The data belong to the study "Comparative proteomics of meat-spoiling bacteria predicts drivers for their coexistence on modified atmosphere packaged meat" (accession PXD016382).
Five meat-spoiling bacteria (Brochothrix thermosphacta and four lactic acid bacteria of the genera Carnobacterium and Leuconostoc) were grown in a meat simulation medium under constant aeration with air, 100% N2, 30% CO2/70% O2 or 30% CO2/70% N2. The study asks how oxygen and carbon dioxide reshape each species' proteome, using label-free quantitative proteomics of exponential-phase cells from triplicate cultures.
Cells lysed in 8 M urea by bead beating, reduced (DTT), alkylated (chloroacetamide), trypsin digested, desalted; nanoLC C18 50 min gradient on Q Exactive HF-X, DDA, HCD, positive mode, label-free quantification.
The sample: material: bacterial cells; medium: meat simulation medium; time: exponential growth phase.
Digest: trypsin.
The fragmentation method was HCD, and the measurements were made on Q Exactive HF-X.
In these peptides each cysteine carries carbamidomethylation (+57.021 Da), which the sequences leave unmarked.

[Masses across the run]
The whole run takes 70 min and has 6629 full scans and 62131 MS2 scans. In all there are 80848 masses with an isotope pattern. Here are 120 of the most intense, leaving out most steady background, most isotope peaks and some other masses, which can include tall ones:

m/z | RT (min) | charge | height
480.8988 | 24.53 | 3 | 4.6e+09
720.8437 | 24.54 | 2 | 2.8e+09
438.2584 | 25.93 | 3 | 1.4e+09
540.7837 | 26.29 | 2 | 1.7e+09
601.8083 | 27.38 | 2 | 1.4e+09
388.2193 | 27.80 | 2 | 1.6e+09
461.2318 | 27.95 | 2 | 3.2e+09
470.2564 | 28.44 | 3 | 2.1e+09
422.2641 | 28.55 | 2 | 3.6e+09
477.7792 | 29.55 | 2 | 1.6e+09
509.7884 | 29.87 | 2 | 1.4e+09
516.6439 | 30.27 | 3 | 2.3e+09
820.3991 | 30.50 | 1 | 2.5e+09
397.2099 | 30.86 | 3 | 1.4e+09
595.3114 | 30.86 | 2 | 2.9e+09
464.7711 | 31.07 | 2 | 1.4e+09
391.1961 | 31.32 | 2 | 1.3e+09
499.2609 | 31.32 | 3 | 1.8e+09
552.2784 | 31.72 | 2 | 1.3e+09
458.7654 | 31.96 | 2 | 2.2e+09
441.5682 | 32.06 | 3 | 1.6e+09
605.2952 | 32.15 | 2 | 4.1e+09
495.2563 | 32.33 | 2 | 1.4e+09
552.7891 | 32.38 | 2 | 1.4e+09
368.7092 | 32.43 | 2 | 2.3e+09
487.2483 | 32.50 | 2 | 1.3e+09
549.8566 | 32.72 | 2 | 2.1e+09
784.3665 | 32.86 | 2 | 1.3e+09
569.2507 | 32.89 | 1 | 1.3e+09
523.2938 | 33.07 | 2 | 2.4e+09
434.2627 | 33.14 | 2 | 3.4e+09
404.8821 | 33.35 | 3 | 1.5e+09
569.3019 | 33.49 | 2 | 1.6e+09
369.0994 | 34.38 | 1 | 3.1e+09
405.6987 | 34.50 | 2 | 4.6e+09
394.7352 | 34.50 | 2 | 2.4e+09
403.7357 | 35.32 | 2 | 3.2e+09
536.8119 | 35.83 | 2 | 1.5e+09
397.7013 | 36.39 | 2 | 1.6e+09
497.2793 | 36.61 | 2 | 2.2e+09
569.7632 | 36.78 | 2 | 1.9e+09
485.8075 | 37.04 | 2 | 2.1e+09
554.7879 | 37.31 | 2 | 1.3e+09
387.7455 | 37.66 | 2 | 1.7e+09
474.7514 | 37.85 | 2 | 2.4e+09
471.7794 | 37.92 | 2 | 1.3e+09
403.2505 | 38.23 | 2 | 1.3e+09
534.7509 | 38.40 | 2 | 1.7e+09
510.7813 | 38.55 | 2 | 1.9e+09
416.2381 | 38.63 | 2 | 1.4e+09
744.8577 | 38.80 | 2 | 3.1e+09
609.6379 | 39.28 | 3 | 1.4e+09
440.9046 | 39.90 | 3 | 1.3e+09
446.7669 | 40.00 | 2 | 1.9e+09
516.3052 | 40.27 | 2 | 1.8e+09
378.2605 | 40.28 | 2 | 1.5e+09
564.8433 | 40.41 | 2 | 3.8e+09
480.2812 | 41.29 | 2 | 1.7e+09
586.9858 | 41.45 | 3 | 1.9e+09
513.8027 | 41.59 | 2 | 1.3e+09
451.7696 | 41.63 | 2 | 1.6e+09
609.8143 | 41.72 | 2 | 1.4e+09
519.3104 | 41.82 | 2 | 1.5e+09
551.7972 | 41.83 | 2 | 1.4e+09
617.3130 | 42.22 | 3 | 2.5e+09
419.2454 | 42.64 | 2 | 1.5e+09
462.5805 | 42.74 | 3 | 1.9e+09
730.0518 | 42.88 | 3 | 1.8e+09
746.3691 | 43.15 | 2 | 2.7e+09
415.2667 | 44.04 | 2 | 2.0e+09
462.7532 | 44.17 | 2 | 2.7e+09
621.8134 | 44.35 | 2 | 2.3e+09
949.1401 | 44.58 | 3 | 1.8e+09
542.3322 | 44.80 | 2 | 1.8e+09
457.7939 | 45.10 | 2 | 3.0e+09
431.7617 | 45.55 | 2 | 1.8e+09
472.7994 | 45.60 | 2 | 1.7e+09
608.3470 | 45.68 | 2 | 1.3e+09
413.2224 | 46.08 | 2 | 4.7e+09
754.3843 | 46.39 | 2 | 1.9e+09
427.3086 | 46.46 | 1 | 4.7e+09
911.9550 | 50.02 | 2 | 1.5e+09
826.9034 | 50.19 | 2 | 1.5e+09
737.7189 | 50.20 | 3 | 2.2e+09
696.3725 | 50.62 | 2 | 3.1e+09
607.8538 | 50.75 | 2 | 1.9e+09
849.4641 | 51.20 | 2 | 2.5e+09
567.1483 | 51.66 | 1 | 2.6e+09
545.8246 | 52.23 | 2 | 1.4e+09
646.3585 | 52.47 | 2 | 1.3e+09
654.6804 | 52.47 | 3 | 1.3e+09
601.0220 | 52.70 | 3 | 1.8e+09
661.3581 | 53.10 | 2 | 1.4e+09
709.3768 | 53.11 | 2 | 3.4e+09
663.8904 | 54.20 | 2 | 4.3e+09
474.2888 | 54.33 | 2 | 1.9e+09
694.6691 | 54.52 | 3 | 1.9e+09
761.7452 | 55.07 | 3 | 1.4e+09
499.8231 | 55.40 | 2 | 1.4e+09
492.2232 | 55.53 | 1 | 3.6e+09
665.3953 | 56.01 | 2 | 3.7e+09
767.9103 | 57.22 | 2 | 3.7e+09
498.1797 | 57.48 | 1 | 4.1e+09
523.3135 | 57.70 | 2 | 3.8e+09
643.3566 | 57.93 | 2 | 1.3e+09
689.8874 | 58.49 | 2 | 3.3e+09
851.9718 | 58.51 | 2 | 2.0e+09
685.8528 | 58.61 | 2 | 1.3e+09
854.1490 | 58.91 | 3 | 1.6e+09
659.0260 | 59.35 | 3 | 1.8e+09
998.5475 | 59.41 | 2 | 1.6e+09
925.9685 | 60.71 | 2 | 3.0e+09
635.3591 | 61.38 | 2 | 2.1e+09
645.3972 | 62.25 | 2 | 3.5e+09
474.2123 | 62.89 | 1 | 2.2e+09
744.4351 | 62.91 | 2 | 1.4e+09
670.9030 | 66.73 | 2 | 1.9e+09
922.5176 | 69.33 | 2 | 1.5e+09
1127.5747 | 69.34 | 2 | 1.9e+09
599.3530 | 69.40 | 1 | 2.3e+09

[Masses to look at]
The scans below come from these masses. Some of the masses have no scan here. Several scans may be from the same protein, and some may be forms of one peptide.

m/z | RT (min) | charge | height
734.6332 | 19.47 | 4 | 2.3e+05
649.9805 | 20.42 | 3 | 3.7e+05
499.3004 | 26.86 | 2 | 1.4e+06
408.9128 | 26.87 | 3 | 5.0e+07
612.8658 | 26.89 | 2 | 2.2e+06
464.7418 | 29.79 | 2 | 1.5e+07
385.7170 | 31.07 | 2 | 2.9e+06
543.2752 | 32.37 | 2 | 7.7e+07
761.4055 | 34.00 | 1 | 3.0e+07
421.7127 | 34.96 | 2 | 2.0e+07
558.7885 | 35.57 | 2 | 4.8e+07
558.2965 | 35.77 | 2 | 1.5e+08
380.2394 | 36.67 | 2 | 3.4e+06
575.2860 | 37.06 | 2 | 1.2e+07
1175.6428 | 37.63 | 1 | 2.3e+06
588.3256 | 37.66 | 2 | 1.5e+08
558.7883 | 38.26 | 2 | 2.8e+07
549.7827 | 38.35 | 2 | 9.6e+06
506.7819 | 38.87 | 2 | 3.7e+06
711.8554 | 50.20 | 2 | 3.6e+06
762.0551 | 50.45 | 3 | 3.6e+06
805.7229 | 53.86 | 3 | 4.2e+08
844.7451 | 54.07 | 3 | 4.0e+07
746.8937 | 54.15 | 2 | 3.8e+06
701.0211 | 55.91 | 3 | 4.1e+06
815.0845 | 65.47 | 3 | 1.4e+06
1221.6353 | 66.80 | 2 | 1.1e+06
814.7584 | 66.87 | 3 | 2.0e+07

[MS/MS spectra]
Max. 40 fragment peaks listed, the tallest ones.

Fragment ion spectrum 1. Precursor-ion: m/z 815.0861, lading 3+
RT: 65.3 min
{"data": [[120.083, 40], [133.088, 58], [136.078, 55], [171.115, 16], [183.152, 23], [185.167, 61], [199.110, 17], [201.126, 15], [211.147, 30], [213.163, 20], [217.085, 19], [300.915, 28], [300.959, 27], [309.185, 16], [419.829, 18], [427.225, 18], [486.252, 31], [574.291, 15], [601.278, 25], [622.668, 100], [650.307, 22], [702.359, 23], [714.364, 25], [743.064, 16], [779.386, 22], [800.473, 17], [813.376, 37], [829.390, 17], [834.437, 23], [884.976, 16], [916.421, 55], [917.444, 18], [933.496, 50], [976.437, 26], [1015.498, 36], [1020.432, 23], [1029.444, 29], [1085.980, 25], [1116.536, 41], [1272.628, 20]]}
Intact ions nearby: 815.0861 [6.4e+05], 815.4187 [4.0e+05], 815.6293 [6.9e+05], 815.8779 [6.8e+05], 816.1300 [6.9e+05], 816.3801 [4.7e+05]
Fragment matches: [(120.083, "Imm-F"), (217.085, "b2"), (427.225, "b4"), (486.252, "y4"), (574.291, "b5"), (601.278, "y5"), (702.359, "b6"), (714.364, "y6"), (743.064, "y21^3"), (779.386, "y15^2"), (829.390, "y7"), (916.421, "y8"), (1015.498, "y9"), (1116.536, "y10"), (1272.628, "y12")]
Possible sequences:
1. TDPLFQAIGDLGVTVSDLN[Deamidated]HSSR: secure
Protein: DUF948 domain-containing protein (RAK27_06810, A0AAW9JXK2)

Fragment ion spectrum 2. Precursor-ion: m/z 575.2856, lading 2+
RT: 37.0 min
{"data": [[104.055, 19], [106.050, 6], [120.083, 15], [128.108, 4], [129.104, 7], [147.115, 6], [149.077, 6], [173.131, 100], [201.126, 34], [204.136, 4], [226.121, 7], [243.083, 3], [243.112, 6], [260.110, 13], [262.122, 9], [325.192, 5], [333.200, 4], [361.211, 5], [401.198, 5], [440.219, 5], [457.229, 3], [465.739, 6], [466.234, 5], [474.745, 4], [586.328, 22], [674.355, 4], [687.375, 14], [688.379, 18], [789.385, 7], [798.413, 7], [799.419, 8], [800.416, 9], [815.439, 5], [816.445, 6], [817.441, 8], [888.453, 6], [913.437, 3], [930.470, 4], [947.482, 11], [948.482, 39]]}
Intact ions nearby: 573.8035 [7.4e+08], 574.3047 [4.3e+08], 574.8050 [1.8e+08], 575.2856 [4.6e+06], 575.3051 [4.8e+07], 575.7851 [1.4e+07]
Fragment matches: [(120.083, "Imm-F"), (129.104, "y1-H2O"), (147.115, "y1"), (204.136, "y2"), (262.122, "b2"), (333.200, "a3"), (674.355, "y7"), (789.385, "y8"), (888.453, "y9")]
Possible sequences:
1. FNVDNGGEIGK: probable
Protein: Uncharacterized protein (RAK27_16255, A0AAW9KAS5)
Looks chimeric with: SIMQTPQVDK/2 at m/z 573.80, with b2 201.126, y3 361.211, y5 586.328, y6 687.375, y7 815.439

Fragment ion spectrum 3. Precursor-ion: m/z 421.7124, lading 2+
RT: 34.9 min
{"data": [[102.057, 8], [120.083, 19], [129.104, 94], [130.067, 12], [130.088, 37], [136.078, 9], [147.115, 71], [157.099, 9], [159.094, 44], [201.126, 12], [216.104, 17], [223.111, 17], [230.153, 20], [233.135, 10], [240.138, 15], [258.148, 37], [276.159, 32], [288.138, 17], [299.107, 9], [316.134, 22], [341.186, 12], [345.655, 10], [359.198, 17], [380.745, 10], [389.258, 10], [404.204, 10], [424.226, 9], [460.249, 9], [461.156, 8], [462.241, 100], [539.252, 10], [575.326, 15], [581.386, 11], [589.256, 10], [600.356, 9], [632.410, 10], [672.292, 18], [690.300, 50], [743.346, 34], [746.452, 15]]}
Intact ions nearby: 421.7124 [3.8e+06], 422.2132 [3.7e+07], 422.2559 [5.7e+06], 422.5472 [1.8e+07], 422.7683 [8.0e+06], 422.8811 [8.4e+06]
Fragment matches: [(120.083, "Imm-F"), (129.104, "a2"), (130.088, "y1-NH3"), (136.078, "Imm-Y"), (147.115, "y1"), (157.099, "b2"), (424.226, "y3"), (539.252, "y4"), (743.346, "y6")]
Possible sequences:
1. VGFDYNK: secure
Protein: Uncharacterized protein (RAK27_16255, A0AAW9KAS5)

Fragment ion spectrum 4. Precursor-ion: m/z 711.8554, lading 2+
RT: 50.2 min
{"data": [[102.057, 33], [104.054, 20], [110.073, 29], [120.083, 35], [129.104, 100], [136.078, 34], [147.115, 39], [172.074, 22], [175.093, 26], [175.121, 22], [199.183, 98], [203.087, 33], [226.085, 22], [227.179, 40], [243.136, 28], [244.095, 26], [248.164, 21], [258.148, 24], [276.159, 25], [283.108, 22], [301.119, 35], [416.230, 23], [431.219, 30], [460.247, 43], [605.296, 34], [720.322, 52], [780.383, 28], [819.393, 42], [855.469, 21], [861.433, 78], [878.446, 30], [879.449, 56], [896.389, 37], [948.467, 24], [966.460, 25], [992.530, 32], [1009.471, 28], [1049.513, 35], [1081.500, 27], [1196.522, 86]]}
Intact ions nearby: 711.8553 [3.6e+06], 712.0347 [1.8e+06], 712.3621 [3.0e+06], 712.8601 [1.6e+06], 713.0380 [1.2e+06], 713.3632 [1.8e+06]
Fragment matches: [(102.057, "Imm-E"), (120.083, "Imm-F"), (175.121, "y1"), (199.183, "a2"), (227.179, "b2"), (605.296, "y5"), (720.322, "y6"), (819.393, "y7"), (966.460, "y8"), (1081.500, "y9"), (1196.522, "y10")]
Possible sequences:
1. ILDDFVDATEER: secure
Protein: tRNA-dihydrouridine synthase (dusB, A0AAW9JYT3)

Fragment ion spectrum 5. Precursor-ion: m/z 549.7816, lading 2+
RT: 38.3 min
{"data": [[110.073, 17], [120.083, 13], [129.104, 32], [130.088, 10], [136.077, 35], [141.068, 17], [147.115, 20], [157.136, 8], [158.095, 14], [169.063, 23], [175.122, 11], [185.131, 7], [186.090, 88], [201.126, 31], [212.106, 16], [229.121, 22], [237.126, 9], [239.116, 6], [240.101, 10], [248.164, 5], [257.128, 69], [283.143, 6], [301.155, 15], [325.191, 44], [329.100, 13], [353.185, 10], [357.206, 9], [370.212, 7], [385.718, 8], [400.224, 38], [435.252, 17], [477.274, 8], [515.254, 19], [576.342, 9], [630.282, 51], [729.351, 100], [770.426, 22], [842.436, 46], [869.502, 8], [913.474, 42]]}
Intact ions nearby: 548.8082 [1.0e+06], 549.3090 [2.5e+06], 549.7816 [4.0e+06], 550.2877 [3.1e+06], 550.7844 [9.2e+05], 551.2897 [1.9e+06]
Fragment matches: [(129.104, "y1-H2O"), (130.088, "y1-NH3"), (147.115, "y1"), (157.136, "internal AL-CO"), (158.095, "a2"), (169.063, "b2-NH3"), (185.131, "internal AL"), (186.090, "b2"), (239.116, "b3-H2O"), (240.101, "b3-NH3"), (257.128, "b3"), (283.143, "y3-H2O"), (301.155, "y3"), (353.185, "b4-NH3"), (370.212, "b4"), (400.224, "y4"), (515.254, "y5"), (630.282, "y6"), (729.351, "y7"), (842.436, "y8"), (913.474, "y9")]
Possible sequences:
1. ANALVDDVN[Ammonia-loss]GK: favoured
Protein: DUF948 domain-containing protein (RAK27_06810, A0AAW9JXK2), if the peptide is right

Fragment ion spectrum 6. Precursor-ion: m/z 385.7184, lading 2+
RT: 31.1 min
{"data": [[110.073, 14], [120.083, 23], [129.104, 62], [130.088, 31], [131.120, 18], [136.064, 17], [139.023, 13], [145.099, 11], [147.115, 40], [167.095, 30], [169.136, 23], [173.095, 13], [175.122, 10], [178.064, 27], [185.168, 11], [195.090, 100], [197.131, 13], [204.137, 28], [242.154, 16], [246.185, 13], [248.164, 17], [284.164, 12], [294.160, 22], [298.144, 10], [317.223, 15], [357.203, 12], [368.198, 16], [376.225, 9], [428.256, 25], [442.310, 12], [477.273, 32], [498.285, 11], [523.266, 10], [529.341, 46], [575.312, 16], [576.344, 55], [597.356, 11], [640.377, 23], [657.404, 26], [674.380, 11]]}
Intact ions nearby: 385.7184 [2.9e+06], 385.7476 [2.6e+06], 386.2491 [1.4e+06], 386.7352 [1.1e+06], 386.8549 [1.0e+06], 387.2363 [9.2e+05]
Fragment matches: [(110.073, "Imm-H"), (129.104, "y1-H2O"), (130.088, "y1-NH3"), (145.099, "internal AT-CO"), (147.115, "y1"), (167.095, "a2"), (173.095, "internal AT"), (195.090, "b2"), (248.164, "y2"), (294.160, "b3"), (357.203, "y7^2"), (376.225, "y4"), (477.273, "y5"), (523.266, "b6"), (576.344, "y6")]
Possible sequences:
1. GHVTGATK: secure
Protein: DUF948 domain-containing protein (RAK27_06810, A0AAW9JXK2)

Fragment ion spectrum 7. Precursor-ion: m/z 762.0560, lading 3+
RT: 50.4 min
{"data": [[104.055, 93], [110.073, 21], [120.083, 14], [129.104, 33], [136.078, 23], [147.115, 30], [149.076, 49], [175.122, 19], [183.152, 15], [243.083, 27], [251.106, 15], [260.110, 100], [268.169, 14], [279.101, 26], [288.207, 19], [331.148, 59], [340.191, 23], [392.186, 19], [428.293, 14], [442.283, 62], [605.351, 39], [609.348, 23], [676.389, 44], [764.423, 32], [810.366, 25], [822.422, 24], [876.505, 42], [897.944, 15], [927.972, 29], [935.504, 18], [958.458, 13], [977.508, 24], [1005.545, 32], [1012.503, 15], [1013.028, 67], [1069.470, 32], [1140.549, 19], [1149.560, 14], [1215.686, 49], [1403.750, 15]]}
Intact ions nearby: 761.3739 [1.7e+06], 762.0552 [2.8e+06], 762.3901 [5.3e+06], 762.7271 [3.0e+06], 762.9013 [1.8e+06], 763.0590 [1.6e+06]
Fragment matches: [(104.055, "Imm-M"), (110.073, "Imm-H"), (136.078, "Imm-Y"), (175.122, "y1"), (243.083, "b2-NH3"), (260.110, "b2"), (268.169, "internal PVA"), (331.148, "b3"), (340.191, "internal PLE"), (442.283, "y4"), (605.351, "y5"), (676.389, "y6"), (876.505, "y8"), (927.972, "y17^2"), (977.508, "y18^2"), (1005.545, "y9"), (1013.028, "y19^2"), (1069.470, "b10"), (1215.686, "y11"), (1403.750, "y13")]
Possible sequences:
1. MQAVANEHGMPLEISAYPVAR: secure
Protein: PTS sugar transporter subunit IIB (RAK27_09575, A0AAW9JTL8)

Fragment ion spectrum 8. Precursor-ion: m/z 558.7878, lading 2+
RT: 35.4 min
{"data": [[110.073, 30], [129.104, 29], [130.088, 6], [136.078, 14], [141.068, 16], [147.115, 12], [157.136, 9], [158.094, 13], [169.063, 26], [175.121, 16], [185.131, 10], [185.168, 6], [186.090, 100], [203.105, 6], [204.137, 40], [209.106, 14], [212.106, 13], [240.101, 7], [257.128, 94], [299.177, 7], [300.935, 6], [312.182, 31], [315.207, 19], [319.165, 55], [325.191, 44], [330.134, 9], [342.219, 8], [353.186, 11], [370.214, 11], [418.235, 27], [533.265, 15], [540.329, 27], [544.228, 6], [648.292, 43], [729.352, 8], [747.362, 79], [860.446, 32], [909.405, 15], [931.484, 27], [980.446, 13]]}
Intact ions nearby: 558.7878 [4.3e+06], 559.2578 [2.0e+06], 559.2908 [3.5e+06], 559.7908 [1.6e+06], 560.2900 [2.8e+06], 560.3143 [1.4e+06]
Fragment matches: [(129.104, "y1-H2O"), (130.088, "y1-NH3"), (147.115, "y1"), (157.136, "internal AL-CO"), (158.094, "a2"), (169.063, "b2-NH3"), (185.131, "internal AL"), (186.090, "b2"), (204.137, "y2"), (240.101, "b3-NH3"), (257.128, "b3"), (299.177, "internal NAL"), (319.165, "y3"), (330.134, "internal VDD"), (342.219, "a4"), (353.186, "b4-NH3"), (370.214, "b4"), (418.235, "y4"), (533.265, "y5"), (648.292, "y6"), (729.352, "y7-H2O"), (747.362, "y7"), (860.446, "y8"), (931.484, "y9")]
Possible sequences:
1. ANALVDDVN[Deamidated]GK: secure
Protein: DUF948 domain-containing protein (RAK27_06810, A0AAW9JXK2)

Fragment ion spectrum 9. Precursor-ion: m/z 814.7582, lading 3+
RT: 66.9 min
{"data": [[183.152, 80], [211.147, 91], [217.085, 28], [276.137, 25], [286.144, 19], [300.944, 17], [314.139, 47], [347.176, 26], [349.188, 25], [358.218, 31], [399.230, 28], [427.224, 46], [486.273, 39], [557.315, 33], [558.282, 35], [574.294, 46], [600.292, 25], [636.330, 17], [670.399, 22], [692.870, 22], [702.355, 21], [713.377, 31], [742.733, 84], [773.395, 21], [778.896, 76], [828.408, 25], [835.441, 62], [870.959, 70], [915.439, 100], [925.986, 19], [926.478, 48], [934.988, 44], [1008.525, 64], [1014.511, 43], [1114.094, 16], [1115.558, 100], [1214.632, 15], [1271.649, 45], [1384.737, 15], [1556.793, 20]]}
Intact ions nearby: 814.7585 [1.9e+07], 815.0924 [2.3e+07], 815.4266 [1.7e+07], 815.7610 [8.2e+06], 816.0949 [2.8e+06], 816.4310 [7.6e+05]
Against scan 1, the neutral mass is about 0.98 Da lighter. Recurring here: scan 1's b2, b4, b5 and b6. Moved by the same mass: scan 1's y5 to 600.292, y6 to 713.377, y7 to 828.408, y8 to 915.439, y9 to 1014.511.
Fragment matches: [(183.152, "internal PL-CO"), (211.147, "internal PL"), (217.085, "b2"), (276.137, "internal FQ"), (286.144, "a3"), (314.139, "b3"), (347.176, "internal FQA"), (349.188, "y3"), (358.218, "internal PLF"), (399.230, "a4"), (427.224, "b4"), (486.273, "internal PLFQ"), (557.315, "internal PLFQA"), (558.282, "y10^2"), (574.294, "b5"), (600.292, "y5"), (636.330, "y12^2"), (670.399, "internal PLFQAI"), (692.870, "y13^2"), (702.355, "b6"), (713.377, "y6"), (742.733, "y21^3"), (773.395, "b7"), (778.896, "y15^2"), (828.408, "y7"), (835.441, "y16^2"), (870.959, "y17^2"), (915.439, "y8"), (925.986, "y18-H2O^2"), (926.478, "b9-NH3"), (934.988, "y18^2"), (1008.525, "y19^2"), (1014.511, "y9"), (1115.558, "y10"), (1214.632, "y11"), (1271.649, "y12"), (1384.737, "y13"), (1556.793, "y15")]
Possible sequences:
1. TDPLFQAIGDLGVTVSDLNHSSR: secure
Protein: DUF948 domain-containing protein (RAK27_06810, A0AAW9JXK2)

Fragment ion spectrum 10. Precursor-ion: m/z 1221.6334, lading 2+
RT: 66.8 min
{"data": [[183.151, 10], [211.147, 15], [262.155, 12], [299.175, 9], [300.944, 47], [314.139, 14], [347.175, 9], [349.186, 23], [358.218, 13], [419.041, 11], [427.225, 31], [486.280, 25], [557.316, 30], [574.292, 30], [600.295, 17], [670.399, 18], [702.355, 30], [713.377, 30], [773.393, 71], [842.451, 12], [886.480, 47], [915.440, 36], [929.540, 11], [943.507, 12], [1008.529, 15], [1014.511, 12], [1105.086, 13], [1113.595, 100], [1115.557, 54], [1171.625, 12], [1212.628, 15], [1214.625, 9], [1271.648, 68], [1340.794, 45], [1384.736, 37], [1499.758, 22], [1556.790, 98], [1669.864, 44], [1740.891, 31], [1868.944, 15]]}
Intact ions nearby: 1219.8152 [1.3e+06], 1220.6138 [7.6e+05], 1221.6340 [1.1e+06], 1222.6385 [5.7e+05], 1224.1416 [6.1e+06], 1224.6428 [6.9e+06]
Same neutral mass as scan 9, in a different charge state and at about the same time. Shared peaks include scan 9's y8, y9, y10, y11, y12, y13, y15 and y19^2.
Fragment matches: [(183.151, "internal PL-CO"), (211.147, "internal PL"), (262.155, "y2"), (314.139, "b3"), (347.175, "internal FQA"), (349.186, "y3"), (358.218, "internal PLF"), (427.225, "b4"), (486.280, "internal PLFQ"), (557.316, "internal PLFQA"), (574.292, "b5"), (600.295, "y5"), (670.399, "internal PLFQAI"), (702.355, "b6"), (713.377, "y6"), (773.393, "b7"), (886.480, "b8"), (915.440, "y8"), (943.507, "b9"), (1008.529, "y19^2"), (1014.511, "y9"), (1105.086, "y21-NH3^2"), (1113.595, "y21^2"), (1115.557, "y10"), (1171.625, "b11"), (1212.628, "p-H2O^2"), (1214.625, "y11"), (1271.648, "y12"), (1384.736, "y13"), (1499.758, "y14"), (1556.790, "y15"), (1669.864, "y16"), (1740.891, "y17")]
Possible sequences:
1. TDPLFQAIGDLGVTVSDLNHSSR: secure
Protein: DUF948 domain-containing protein (RAK27_06810, A0AAW9JXK2)

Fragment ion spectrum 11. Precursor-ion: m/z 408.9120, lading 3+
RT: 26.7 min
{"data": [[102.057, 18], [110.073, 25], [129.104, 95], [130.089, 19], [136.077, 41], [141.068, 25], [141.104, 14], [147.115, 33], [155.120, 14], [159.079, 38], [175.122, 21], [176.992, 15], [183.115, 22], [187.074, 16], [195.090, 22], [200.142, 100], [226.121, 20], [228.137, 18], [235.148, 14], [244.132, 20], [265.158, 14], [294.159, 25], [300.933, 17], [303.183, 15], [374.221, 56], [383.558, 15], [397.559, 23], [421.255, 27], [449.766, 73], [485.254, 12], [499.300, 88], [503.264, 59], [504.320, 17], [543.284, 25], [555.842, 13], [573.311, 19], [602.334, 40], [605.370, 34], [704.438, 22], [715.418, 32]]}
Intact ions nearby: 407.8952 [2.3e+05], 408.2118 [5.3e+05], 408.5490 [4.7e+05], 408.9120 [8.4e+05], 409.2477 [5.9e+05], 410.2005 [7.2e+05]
Fragment matches: [(110.073, "Imm-H"), (129.104, "y1-H2O"), (130.089, "y1-NH3"), (141.068, "internal TG-H2O"), (147.115, "y1"), (159.079, "internal TG"), (195.090, "internal GH"), (200.142, "a2"), (228.137, "b2"), (294.159, "internal VGH"), (421.255, "y8^2"), (449.766, "y9^2"), (499.300, "y10^2"), (504.320, "y5"), (555.842, "y11^2"), (605.370, "y6"), (704.438, "y7")]
Possible sequences:
1. NLVGHVTGATKK: secure
Protein: DUF948 domain-containing protein (RAK27_06810, A0AAW9JXK2)

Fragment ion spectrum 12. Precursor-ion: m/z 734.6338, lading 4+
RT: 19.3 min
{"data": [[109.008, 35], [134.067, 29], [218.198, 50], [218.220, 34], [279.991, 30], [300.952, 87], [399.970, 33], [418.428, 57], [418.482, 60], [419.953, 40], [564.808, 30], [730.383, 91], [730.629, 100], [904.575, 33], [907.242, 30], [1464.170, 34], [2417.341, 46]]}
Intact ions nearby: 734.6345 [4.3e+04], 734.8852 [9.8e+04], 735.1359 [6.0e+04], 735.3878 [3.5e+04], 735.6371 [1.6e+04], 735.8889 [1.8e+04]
Fragment matches: nothing assigned
Possible sequences: unidentified

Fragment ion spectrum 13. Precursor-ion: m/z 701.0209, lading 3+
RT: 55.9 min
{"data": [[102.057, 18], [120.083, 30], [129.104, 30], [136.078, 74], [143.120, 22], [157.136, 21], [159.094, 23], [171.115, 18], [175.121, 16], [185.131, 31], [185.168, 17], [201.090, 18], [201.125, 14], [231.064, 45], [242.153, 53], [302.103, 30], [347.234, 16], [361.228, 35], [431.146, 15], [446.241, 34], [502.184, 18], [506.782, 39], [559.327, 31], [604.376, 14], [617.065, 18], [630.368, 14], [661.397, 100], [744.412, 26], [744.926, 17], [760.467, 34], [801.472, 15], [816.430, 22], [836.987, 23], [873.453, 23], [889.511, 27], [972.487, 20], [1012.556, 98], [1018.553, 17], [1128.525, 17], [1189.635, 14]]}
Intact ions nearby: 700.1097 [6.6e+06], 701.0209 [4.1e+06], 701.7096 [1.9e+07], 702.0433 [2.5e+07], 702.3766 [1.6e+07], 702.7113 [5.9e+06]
Fragment matches: [(102.057, "Imm-E"), (120.083, "Imm-F"), (143.120, "a2"), (159.094, "Imm-W"), (171.115, "b2"), (175.121, "y1"), (446.241, "y4"), (559.327, "y5"), (630.368, "y6"), (744.412, "y7"), (873.453, "y8"), (1128.525, "b10")]
Possible sequences:
1. IGWDSDHVFAVENALAAER as its M+1 isotope: probable
Protein: tRNA-dihydrouridine synthase (dusB, A0AAW9JYT3)

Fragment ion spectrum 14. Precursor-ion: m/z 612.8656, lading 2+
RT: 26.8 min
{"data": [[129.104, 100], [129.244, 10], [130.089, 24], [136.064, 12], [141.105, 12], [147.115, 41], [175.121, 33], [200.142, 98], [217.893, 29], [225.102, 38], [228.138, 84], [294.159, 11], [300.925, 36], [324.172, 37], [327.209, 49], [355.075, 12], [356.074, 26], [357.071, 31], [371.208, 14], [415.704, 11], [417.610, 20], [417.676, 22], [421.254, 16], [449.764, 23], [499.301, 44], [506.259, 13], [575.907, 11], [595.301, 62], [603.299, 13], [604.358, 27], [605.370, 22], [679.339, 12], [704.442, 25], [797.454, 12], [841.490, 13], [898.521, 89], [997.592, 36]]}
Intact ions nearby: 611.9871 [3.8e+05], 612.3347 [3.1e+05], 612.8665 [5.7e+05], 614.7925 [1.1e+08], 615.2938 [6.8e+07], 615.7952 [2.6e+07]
The same neutral mass as scan 11, in a different charge state and at about the same time. Shared peaks include scan 11's b2, y1, y6, y7, y8^2, y9^2 and y10^2.
Fragment matches: [(129.104, "y1-H2O"), (130.089, "y1-NH3"), (147.115, "y1"), (200.142, "a2"), (228.138, "b2"), (294.159, "internal VGH"), (327.209, "b3"), (421.254, "y8^2"), (449.764, "y9^2"), (499.301, "y10^2"), (604.358, "p-NH3^2"), (605.370, "y6"), (704.442, "y7"), (898.521, "y9"), (997.592, "y10")]
Possible sequences:
1. NLVGHVTGATKK: secure
Protein: DUF948 domain-containing protein (RAK27_06810, A0AAW9JXK2)

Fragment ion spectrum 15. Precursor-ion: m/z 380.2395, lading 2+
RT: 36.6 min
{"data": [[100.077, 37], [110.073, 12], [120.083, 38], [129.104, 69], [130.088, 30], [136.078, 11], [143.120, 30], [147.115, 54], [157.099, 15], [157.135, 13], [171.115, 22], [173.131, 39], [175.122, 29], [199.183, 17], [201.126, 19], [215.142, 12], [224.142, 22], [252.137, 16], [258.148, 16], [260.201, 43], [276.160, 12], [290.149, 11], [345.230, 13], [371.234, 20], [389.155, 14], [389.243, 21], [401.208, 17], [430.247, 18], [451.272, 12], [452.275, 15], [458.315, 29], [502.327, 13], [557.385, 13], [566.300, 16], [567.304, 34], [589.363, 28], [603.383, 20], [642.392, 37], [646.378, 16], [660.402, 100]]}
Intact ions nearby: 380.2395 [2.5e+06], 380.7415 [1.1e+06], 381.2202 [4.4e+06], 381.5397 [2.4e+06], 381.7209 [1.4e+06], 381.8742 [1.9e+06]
Fragment matches: [(129.104, "a2"), (130.088, "y1-NH3"), (147.115, "y1"), (157.099, "b2"), (215.142, "internal TI"), (258.148, "b3"), (260.201, "y2"), (371.234, "b4"), (389.243, "y3"), (401.208, "internal GTIE"), (502.327, "y4"), (603.383, "y5"), (642.392, "y6-H2O"), (660.402, "y6")]
Possible sequences:
1. VGTIEIK: favoured
2. VASLLEK: outside chance
Protein: DUF5626 domain-containing protein (RAK27_01080, A0AAW9JU82), if the peptide is right

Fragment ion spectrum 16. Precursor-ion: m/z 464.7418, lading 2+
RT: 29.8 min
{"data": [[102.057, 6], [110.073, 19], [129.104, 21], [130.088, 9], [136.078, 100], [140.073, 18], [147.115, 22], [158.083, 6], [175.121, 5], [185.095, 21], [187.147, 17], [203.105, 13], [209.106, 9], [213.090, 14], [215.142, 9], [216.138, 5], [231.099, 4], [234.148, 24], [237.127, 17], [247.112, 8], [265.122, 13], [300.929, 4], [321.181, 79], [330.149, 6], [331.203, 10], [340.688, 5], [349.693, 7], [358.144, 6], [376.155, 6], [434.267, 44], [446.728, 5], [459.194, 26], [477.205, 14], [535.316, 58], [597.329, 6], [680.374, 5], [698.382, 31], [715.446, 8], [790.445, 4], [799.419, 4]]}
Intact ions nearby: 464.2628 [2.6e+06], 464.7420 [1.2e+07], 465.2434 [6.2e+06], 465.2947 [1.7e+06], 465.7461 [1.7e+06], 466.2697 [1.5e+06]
Fragment matches: [(102.057, "a1"), (129.104, "y1-H2O"), (130.088, "y1-NH3"), (136.078, "Imm-Y"), (147.115, "y1"), (187.147, "internal TI-CO"), (203.105, "a2"), (213.090, "b2-H2O"), (215.142, "internal TI"), (216.138, "y2-H2O"), (231.099, "b2"), (234.148, "y2"), (237.127, "internal TY-CO"), (247.112, "internal TY-H2O"), (265.122, "internal TY"), (321.181, "y3"), (340.688, "y6-H2O^2"), (349.693, "y6^2"), (376.155, "b3-H2O"), (434.267, "y4"), (477.205, "b4-H2O"), (535.316, "y5"), (680.374, "y6-H2O"), (698.382, "y6")]
Possible sequences:
1. ETYTISSK: secure
Protein: Uncharacterized protein (RAK27_16255, A0AAW9KAS5)

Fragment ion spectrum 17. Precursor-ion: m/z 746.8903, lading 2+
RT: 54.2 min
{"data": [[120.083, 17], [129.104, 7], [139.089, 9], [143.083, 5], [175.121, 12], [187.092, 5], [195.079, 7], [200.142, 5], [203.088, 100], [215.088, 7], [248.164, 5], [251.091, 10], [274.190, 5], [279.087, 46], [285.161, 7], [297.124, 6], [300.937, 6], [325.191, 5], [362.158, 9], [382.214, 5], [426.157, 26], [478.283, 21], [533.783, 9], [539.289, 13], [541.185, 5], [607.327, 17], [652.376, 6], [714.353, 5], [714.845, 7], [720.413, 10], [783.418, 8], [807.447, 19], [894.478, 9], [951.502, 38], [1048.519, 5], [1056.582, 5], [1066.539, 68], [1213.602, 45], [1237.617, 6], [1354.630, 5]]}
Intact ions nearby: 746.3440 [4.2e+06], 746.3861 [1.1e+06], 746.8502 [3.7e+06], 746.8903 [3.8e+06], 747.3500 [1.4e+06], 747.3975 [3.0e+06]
Fragment matches: [(129.104, "y1-H2O"), (143.083, "b2"), (248.164, "y2"), (285.161, "internal LGN"), (382.214, "internal LGNP"), (533.783, "y8^2"), (539.289, "y4"), (652.376, "y5"), (783.418, "y6"), (1237.617, "y10")]
Possible sequences:
1. AALGNPWMIYQTK: probable
Protein: tRNA-dihydrouridine synthase (dusB, A0AAW9JYT3)
Looks chimeric with: M[Oxidation]MFDGSSIEGFVR/2 at m/z 746.34, with y1 175.121, y2 274.190, b2 279.087, b3 426.157, y4 478.283, b4 541.185, y5 607.327, y6 720.413, y7 807.447, y8 894.478, y9 951.502, y11 1213.602

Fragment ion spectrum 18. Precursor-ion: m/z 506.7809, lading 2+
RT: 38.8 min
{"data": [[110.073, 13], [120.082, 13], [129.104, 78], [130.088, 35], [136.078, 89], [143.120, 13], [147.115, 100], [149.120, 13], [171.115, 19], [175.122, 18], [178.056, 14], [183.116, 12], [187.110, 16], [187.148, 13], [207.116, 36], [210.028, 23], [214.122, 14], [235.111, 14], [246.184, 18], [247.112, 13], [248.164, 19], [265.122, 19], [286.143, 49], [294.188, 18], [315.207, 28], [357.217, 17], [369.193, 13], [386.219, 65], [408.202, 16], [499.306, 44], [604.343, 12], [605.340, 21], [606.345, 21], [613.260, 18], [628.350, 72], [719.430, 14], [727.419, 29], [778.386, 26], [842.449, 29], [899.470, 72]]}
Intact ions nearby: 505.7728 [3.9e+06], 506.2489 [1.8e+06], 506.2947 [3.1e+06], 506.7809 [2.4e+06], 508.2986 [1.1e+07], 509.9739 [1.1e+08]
Fragment matches: [(143.120, "a2"), (171.115, "b2"), (175.122, "y1"), (286.143, "b3"), (369.193, "y3-NH3"), (386.219, "y3"), (499.306, "y4"), (628.350, "y5"), (727.419, "y6"), (842.449, "y7"), (899.470, "y8")]
Possible sequences:
1. IGDVEIPNR: secure
Protein: tRNA-dihydrouridine synthase (dusB, A0AAW9JYT3)

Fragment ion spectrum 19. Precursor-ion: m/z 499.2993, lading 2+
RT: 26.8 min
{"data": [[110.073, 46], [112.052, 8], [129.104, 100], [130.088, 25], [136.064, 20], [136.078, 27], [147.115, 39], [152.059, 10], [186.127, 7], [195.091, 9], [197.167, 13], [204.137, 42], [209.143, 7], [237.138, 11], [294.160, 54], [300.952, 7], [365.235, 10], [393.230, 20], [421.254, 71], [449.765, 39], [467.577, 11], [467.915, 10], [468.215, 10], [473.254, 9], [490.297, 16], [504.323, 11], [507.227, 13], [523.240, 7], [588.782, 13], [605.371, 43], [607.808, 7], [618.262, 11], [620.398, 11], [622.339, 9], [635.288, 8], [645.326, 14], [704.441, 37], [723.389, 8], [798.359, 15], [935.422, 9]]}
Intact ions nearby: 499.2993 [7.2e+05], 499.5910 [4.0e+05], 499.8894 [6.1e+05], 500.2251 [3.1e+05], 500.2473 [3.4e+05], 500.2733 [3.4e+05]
Against scan 11, the neutral mass is about 227.13 Da lighter. The two peak together, so the shorter may have broken off the longer in the ion source. The peaks in common include that scan's y1, y5, y6, y7, y8^2 and y9^2.
Fragment matches: [(110.073, "Imm-H"), (129.104, "a2"), (130.088, "y1-NH3"), (147.115, "y1"), (195.091, "internal GH"), (209.143, "internal HV-CO"), (237.138, "internal HV"), (294.160, "b3"), (365.235, "a4"), (393.230, "b4"), (421.254, "y8^2"), (449.765, "y9^2"), (490.297, "p-H2O^2"), (504.323, "y5"), (605.371, "y6"), (622.339, "b7"), (704.441, "y7"), (723.389, "b8")]
Possible sequences:
1. VGHVTGATKK: secure
Protein: DUF948 domain-containing protein (RAK27_06810, A0AAW9JXK2)

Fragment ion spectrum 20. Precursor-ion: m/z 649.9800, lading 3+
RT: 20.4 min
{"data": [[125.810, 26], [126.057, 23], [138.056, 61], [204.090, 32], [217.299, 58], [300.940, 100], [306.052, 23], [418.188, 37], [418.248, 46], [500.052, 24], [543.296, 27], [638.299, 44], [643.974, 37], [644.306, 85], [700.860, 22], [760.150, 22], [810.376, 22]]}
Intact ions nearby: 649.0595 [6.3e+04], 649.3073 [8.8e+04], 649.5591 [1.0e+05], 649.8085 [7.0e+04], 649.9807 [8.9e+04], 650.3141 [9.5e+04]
Fragment matches: nothing assigned
Possible sequences: unassigned

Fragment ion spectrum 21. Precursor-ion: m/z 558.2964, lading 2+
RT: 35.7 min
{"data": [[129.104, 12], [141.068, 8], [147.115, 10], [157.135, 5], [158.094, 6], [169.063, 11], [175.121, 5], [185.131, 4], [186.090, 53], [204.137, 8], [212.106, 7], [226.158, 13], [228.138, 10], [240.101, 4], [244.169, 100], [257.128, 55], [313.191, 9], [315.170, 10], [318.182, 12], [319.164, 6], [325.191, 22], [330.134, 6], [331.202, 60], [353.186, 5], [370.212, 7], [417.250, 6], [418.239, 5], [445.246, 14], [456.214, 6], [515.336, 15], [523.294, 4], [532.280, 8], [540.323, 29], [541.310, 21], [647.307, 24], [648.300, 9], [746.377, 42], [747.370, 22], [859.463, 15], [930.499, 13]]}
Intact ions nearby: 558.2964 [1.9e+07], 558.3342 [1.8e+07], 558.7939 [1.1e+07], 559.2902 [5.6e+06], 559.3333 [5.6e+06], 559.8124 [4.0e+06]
Compared with scan 8, this peptide measures about 0.98 Da lighter. Shared peaks include that scan's b2, b3, b4, y1 and y2. Moved by the same mass: that scan's y3 to 318.182, y4 to 417.250, y5 to 532.280, y6 to 647.307, y7 to 746.377.
Fragment matches: [(129.104, "y1-H2O"), (147.115, "y1"), (157.135, "internal AL-CO"), (158.094, "a2"), (169.063, "b2-NH3"), (185.131, "internal AL"), (186.090, "b2"), (204.137, "y2"), (240.101, "b3-NH3"), (257.128, "b3"), (318.182, "y3"), (330.134, "internal VDD"), (353.186, "b4-NH3"), (370.212, "b4"), (417.250, "y4"), (532.280, "y5"), (647.307, "y6"), (746.377, "y7"), (859.463, "y8"), (930.499, "y9")]
Possible sequences:
1. ANALVDDVNGK: secure
Protein: DUF948 domain-containing protein (RAK27_06810, A0AAW9JXK2)

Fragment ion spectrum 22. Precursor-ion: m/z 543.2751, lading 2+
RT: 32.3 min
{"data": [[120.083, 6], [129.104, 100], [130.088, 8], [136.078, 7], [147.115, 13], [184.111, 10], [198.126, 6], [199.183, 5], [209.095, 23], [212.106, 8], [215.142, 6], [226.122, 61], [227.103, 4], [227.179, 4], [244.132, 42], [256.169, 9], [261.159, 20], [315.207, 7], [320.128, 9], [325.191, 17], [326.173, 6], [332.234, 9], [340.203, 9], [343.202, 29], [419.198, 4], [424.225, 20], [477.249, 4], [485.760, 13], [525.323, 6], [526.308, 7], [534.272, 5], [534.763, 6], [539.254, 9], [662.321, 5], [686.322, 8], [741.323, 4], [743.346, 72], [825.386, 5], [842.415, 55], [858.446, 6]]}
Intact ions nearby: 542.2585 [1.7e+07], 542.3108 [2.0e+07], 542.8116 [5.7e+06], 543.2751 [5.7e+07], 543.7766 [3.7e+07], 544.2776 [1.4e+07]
Compared with scan 3, the neutral mass is about 243.13 Da heavier. Recurring here: scan 3's y1, y3, y4 and y6.
Fragment matches: [(120.083, "Imm-F"), (129.104, "y1-H2O"), (130.088, "y1-NH3"), (136.078, "Imm-Y"), (147.115, "y1"), (226.122, "b2-H2O"), (227.103, "b2-NH3"), (244.132, "b2"), (261.159, "y2"), (315.207, "a3"), (320.128, "internal GFD"), (325.191, "b3-H2O"), (326.173, "b3-NH3"), (343.202, "b3"), (419.198, "internal VGFD"), (424.225, "y3"), (477.249, "y8-NH3^2"), (485.760, "y8^2"), (534.272, "p-H2O^2"), (534.763, "p-NH3^2"), (539.254, "y4"), (662.321, "b6"), (686.322, "y5"), (743.346, "y6"), (825.386, "b7"), (842.415, "y7")]
Possible sequences:
1. DKVGFDYNK: secure
Protein: Uncharacterized protein (RAK27_16255, A0AAW9KAS5)

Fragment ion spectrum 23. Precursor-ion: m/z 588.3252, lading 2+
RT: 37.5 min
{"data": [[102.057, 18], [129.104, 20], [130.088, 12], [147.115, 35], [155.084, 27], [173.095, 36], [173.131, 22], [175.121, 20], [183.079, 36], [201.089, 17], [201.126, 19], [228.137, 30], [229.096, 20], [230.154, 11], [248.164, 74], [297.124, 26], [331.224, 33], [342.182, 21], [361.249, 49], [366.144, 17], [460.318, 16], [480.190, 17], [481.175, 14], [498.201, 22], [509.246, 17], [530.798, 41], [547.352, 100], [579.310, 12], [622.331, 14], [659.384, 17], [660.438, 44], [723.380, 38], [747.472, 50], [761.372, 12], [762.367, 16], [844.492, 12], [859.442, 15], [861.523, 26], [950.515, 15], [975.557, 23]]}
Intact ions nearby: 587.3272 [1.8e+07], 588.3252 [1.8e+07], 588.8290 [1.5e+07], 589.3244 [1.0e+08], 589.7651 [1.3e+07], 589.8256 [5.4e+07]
Fragment matches: [(102.057, "a1"), (129.104, "y1-H2O"), (130.088, "y1-NH3"), (147.115, "y1"), (173.095, "a2"), (173.131, "internal SI-CO"), (183.079, "b2-H2O"), (201.089, "b2"), (201.126, "internal SI"), (229.096, "internal NN"), (230.154, "y2-H2O"), (248.164, "y2"), (297.124, "b3-H2O"), (361.249, "y3"), (460.318, "y4"), (498.201, "b5-H2O"), (547.352, "y5"), (660.438, "y6"), (747.472, "y7"), (844.492, "y8-NH3"), (861.523, "y8"), (975.557, "y9")]
Possible sequences:
1. EANNSISVITK: secure
Protein: DUF948 domain-containing protein (RAK27_06810, A0AAW9JXK2)

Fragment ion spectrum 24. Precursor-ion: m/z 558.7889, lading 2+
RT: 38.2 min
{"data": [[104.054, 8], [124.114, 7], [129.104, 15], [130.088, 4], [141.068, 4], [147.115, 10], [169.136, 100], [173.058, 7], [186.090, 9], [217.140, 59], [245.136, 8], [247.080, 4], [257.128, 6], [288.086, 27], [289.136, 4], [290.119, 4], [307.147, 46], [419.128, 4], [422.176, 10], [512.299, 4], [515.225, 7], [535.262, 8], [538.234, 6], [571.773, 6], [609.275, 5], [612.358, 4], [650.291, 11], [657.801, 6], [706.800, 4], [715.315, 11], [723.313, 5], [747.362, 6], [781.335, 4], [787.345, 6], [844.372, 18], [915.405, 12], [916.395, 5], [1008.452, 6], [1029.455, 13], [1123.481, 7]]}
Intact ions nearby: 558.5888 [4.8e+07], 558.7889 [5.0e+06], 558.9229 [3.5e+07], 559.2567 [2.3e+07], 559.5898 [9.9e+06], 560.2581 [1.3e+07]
Fragment matches: [(130.088, "y1-NH3"), (147.115, "y1"), (186.090, "b2"), (257.128, "b3"), (747.362, "y7")]
Possible sequences:
1. ANALVDDVN[Deamidated]GK: outside chance
Protein: DUF948 domain-containing protein (RAK27_06810, A0AAW9JXK2), if the peptide is right

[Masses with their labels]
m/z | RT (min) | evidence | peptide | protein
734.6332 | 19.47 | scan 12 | unknown | -
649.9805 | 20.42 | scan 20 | unknown | -
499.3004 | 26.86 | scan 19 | VGHVTGATKK | DUF948 domain-containing protein (A0AAW9JXK2)
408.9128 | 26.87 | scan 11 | NLVGHVTGATKK | DUF948 domain-containing protein (A0AAW9JXK2)
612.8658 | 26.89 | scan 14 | NLVGHVTGATKK | DUF948 domain-containing protein (A0AAW9JXK2)
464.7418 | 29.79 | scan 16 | ETYTISSK | Uncharacterized protein (A0AAW9KAS5)
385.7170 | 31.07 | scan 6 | GHVTGATK | DUF948 domain-containing protein (A0AAW9JXK2)
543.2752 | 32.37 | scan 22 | DKVGFDYNK | Uncharacterized protein (A0AAW9KAS5)
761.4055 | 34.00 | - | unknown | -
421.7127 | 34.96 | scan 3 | VGFDYNK | Uncharacterized protein (A0AAW9KAS5)
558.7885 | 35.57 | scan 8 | ANALVDDVN[Deamidated]GK | DUF948 domain-containing protein (A0AAW9JXK2)
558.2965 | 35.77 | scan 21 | ANALVDDVNGK | DUF948 domain-containing protein (A0AAW9JXK2)
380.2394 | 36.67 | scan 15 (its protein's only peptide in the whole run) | VGTIEIK (uncertain) | DUF5626 domain-containing protein (A0AAW9JU82), if the peptide is right (rests on one peptide)
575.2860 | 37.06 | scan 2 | FNVDNGGEIGK | Uncharacterized protein (A0AAW9KAS5)
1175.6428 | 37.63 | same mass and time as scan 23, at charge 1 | EANNSISVITK | DUF948 domain-containing protein (A0AAW9JXK2)
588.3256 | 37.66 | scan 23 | EANNSISVITK | DUF948 domain-containing protein (A0AAW9JXK2)
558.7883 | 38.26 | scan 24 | ANALVDDVN[Deamidated]GK (only a guess) | DUF948 domain-containing protein (A0AAW9JXK2), if the peptide is right
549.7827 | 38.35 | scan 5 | ANALVDDVN[Ammonia-loss]GK (uncertain) | DUF948 domain-containing protein (A0AAW9JXK2), if the peptide is right
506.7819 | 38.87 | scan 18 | IGDVEIPNR | dusB
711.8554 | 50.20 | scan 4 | ILDDFVDATEER | dusB
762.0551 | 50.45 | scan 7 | MQAVANEHGMPLEISAYPVAR | PTS sugar transporter subunit IIB (A0AAW9JTL8)
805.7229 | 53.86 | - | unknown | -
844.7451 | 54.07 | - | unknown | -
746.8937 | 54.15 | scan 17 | AALGNPWMIYQTK | dusB
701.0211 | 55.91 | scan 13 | IGWDSDHVFAVENALAAER as its M+1 isotope | dusB
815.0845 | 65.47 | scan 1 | TDPLFQAIGDLGVTVSDLN[Deamidated]HSSR | DUF948 domain-containing protein (A0AAW9JXK2)
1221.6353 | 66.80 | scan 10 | TDPLFQAIGDLGVTVSDLNHSSR | DUF948 domain-containing protein (A0AAW9JXK2)
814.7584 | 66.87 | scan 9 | TDPLFQAIGDLGVTVSDLNHSSR | DUF948 domain-containing protein (A0AAW9JXK2)

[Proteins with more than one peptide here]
- Scans 1, 6, 8, 9, 10, 11, 14, 19, 21 and 23: 6 peptides of DUF948 domain-containing protein (RAK27_06810, A0AAW9JXK2). These scans cover residues 42-52, 68-78 and 82-116 of its 147 residues. Scans 5 and 24 may belong here too.
- Scans 2, 3, 16 and 22: 4 peptides of Uncharacterized protein (RAK27_16255, A0AAW9KAS5). These scans cover residues 65-72, 117-127 and 149-157 of its 160 residues.
- Scans 4, 13, 17 and 18: 4 peptides of tRNA-dihydrouridine synthase (dusB, A0AAW9JYT3). These scans cover residues 4-12, 144-162, 228-240 and 314-325 of its 331 residues.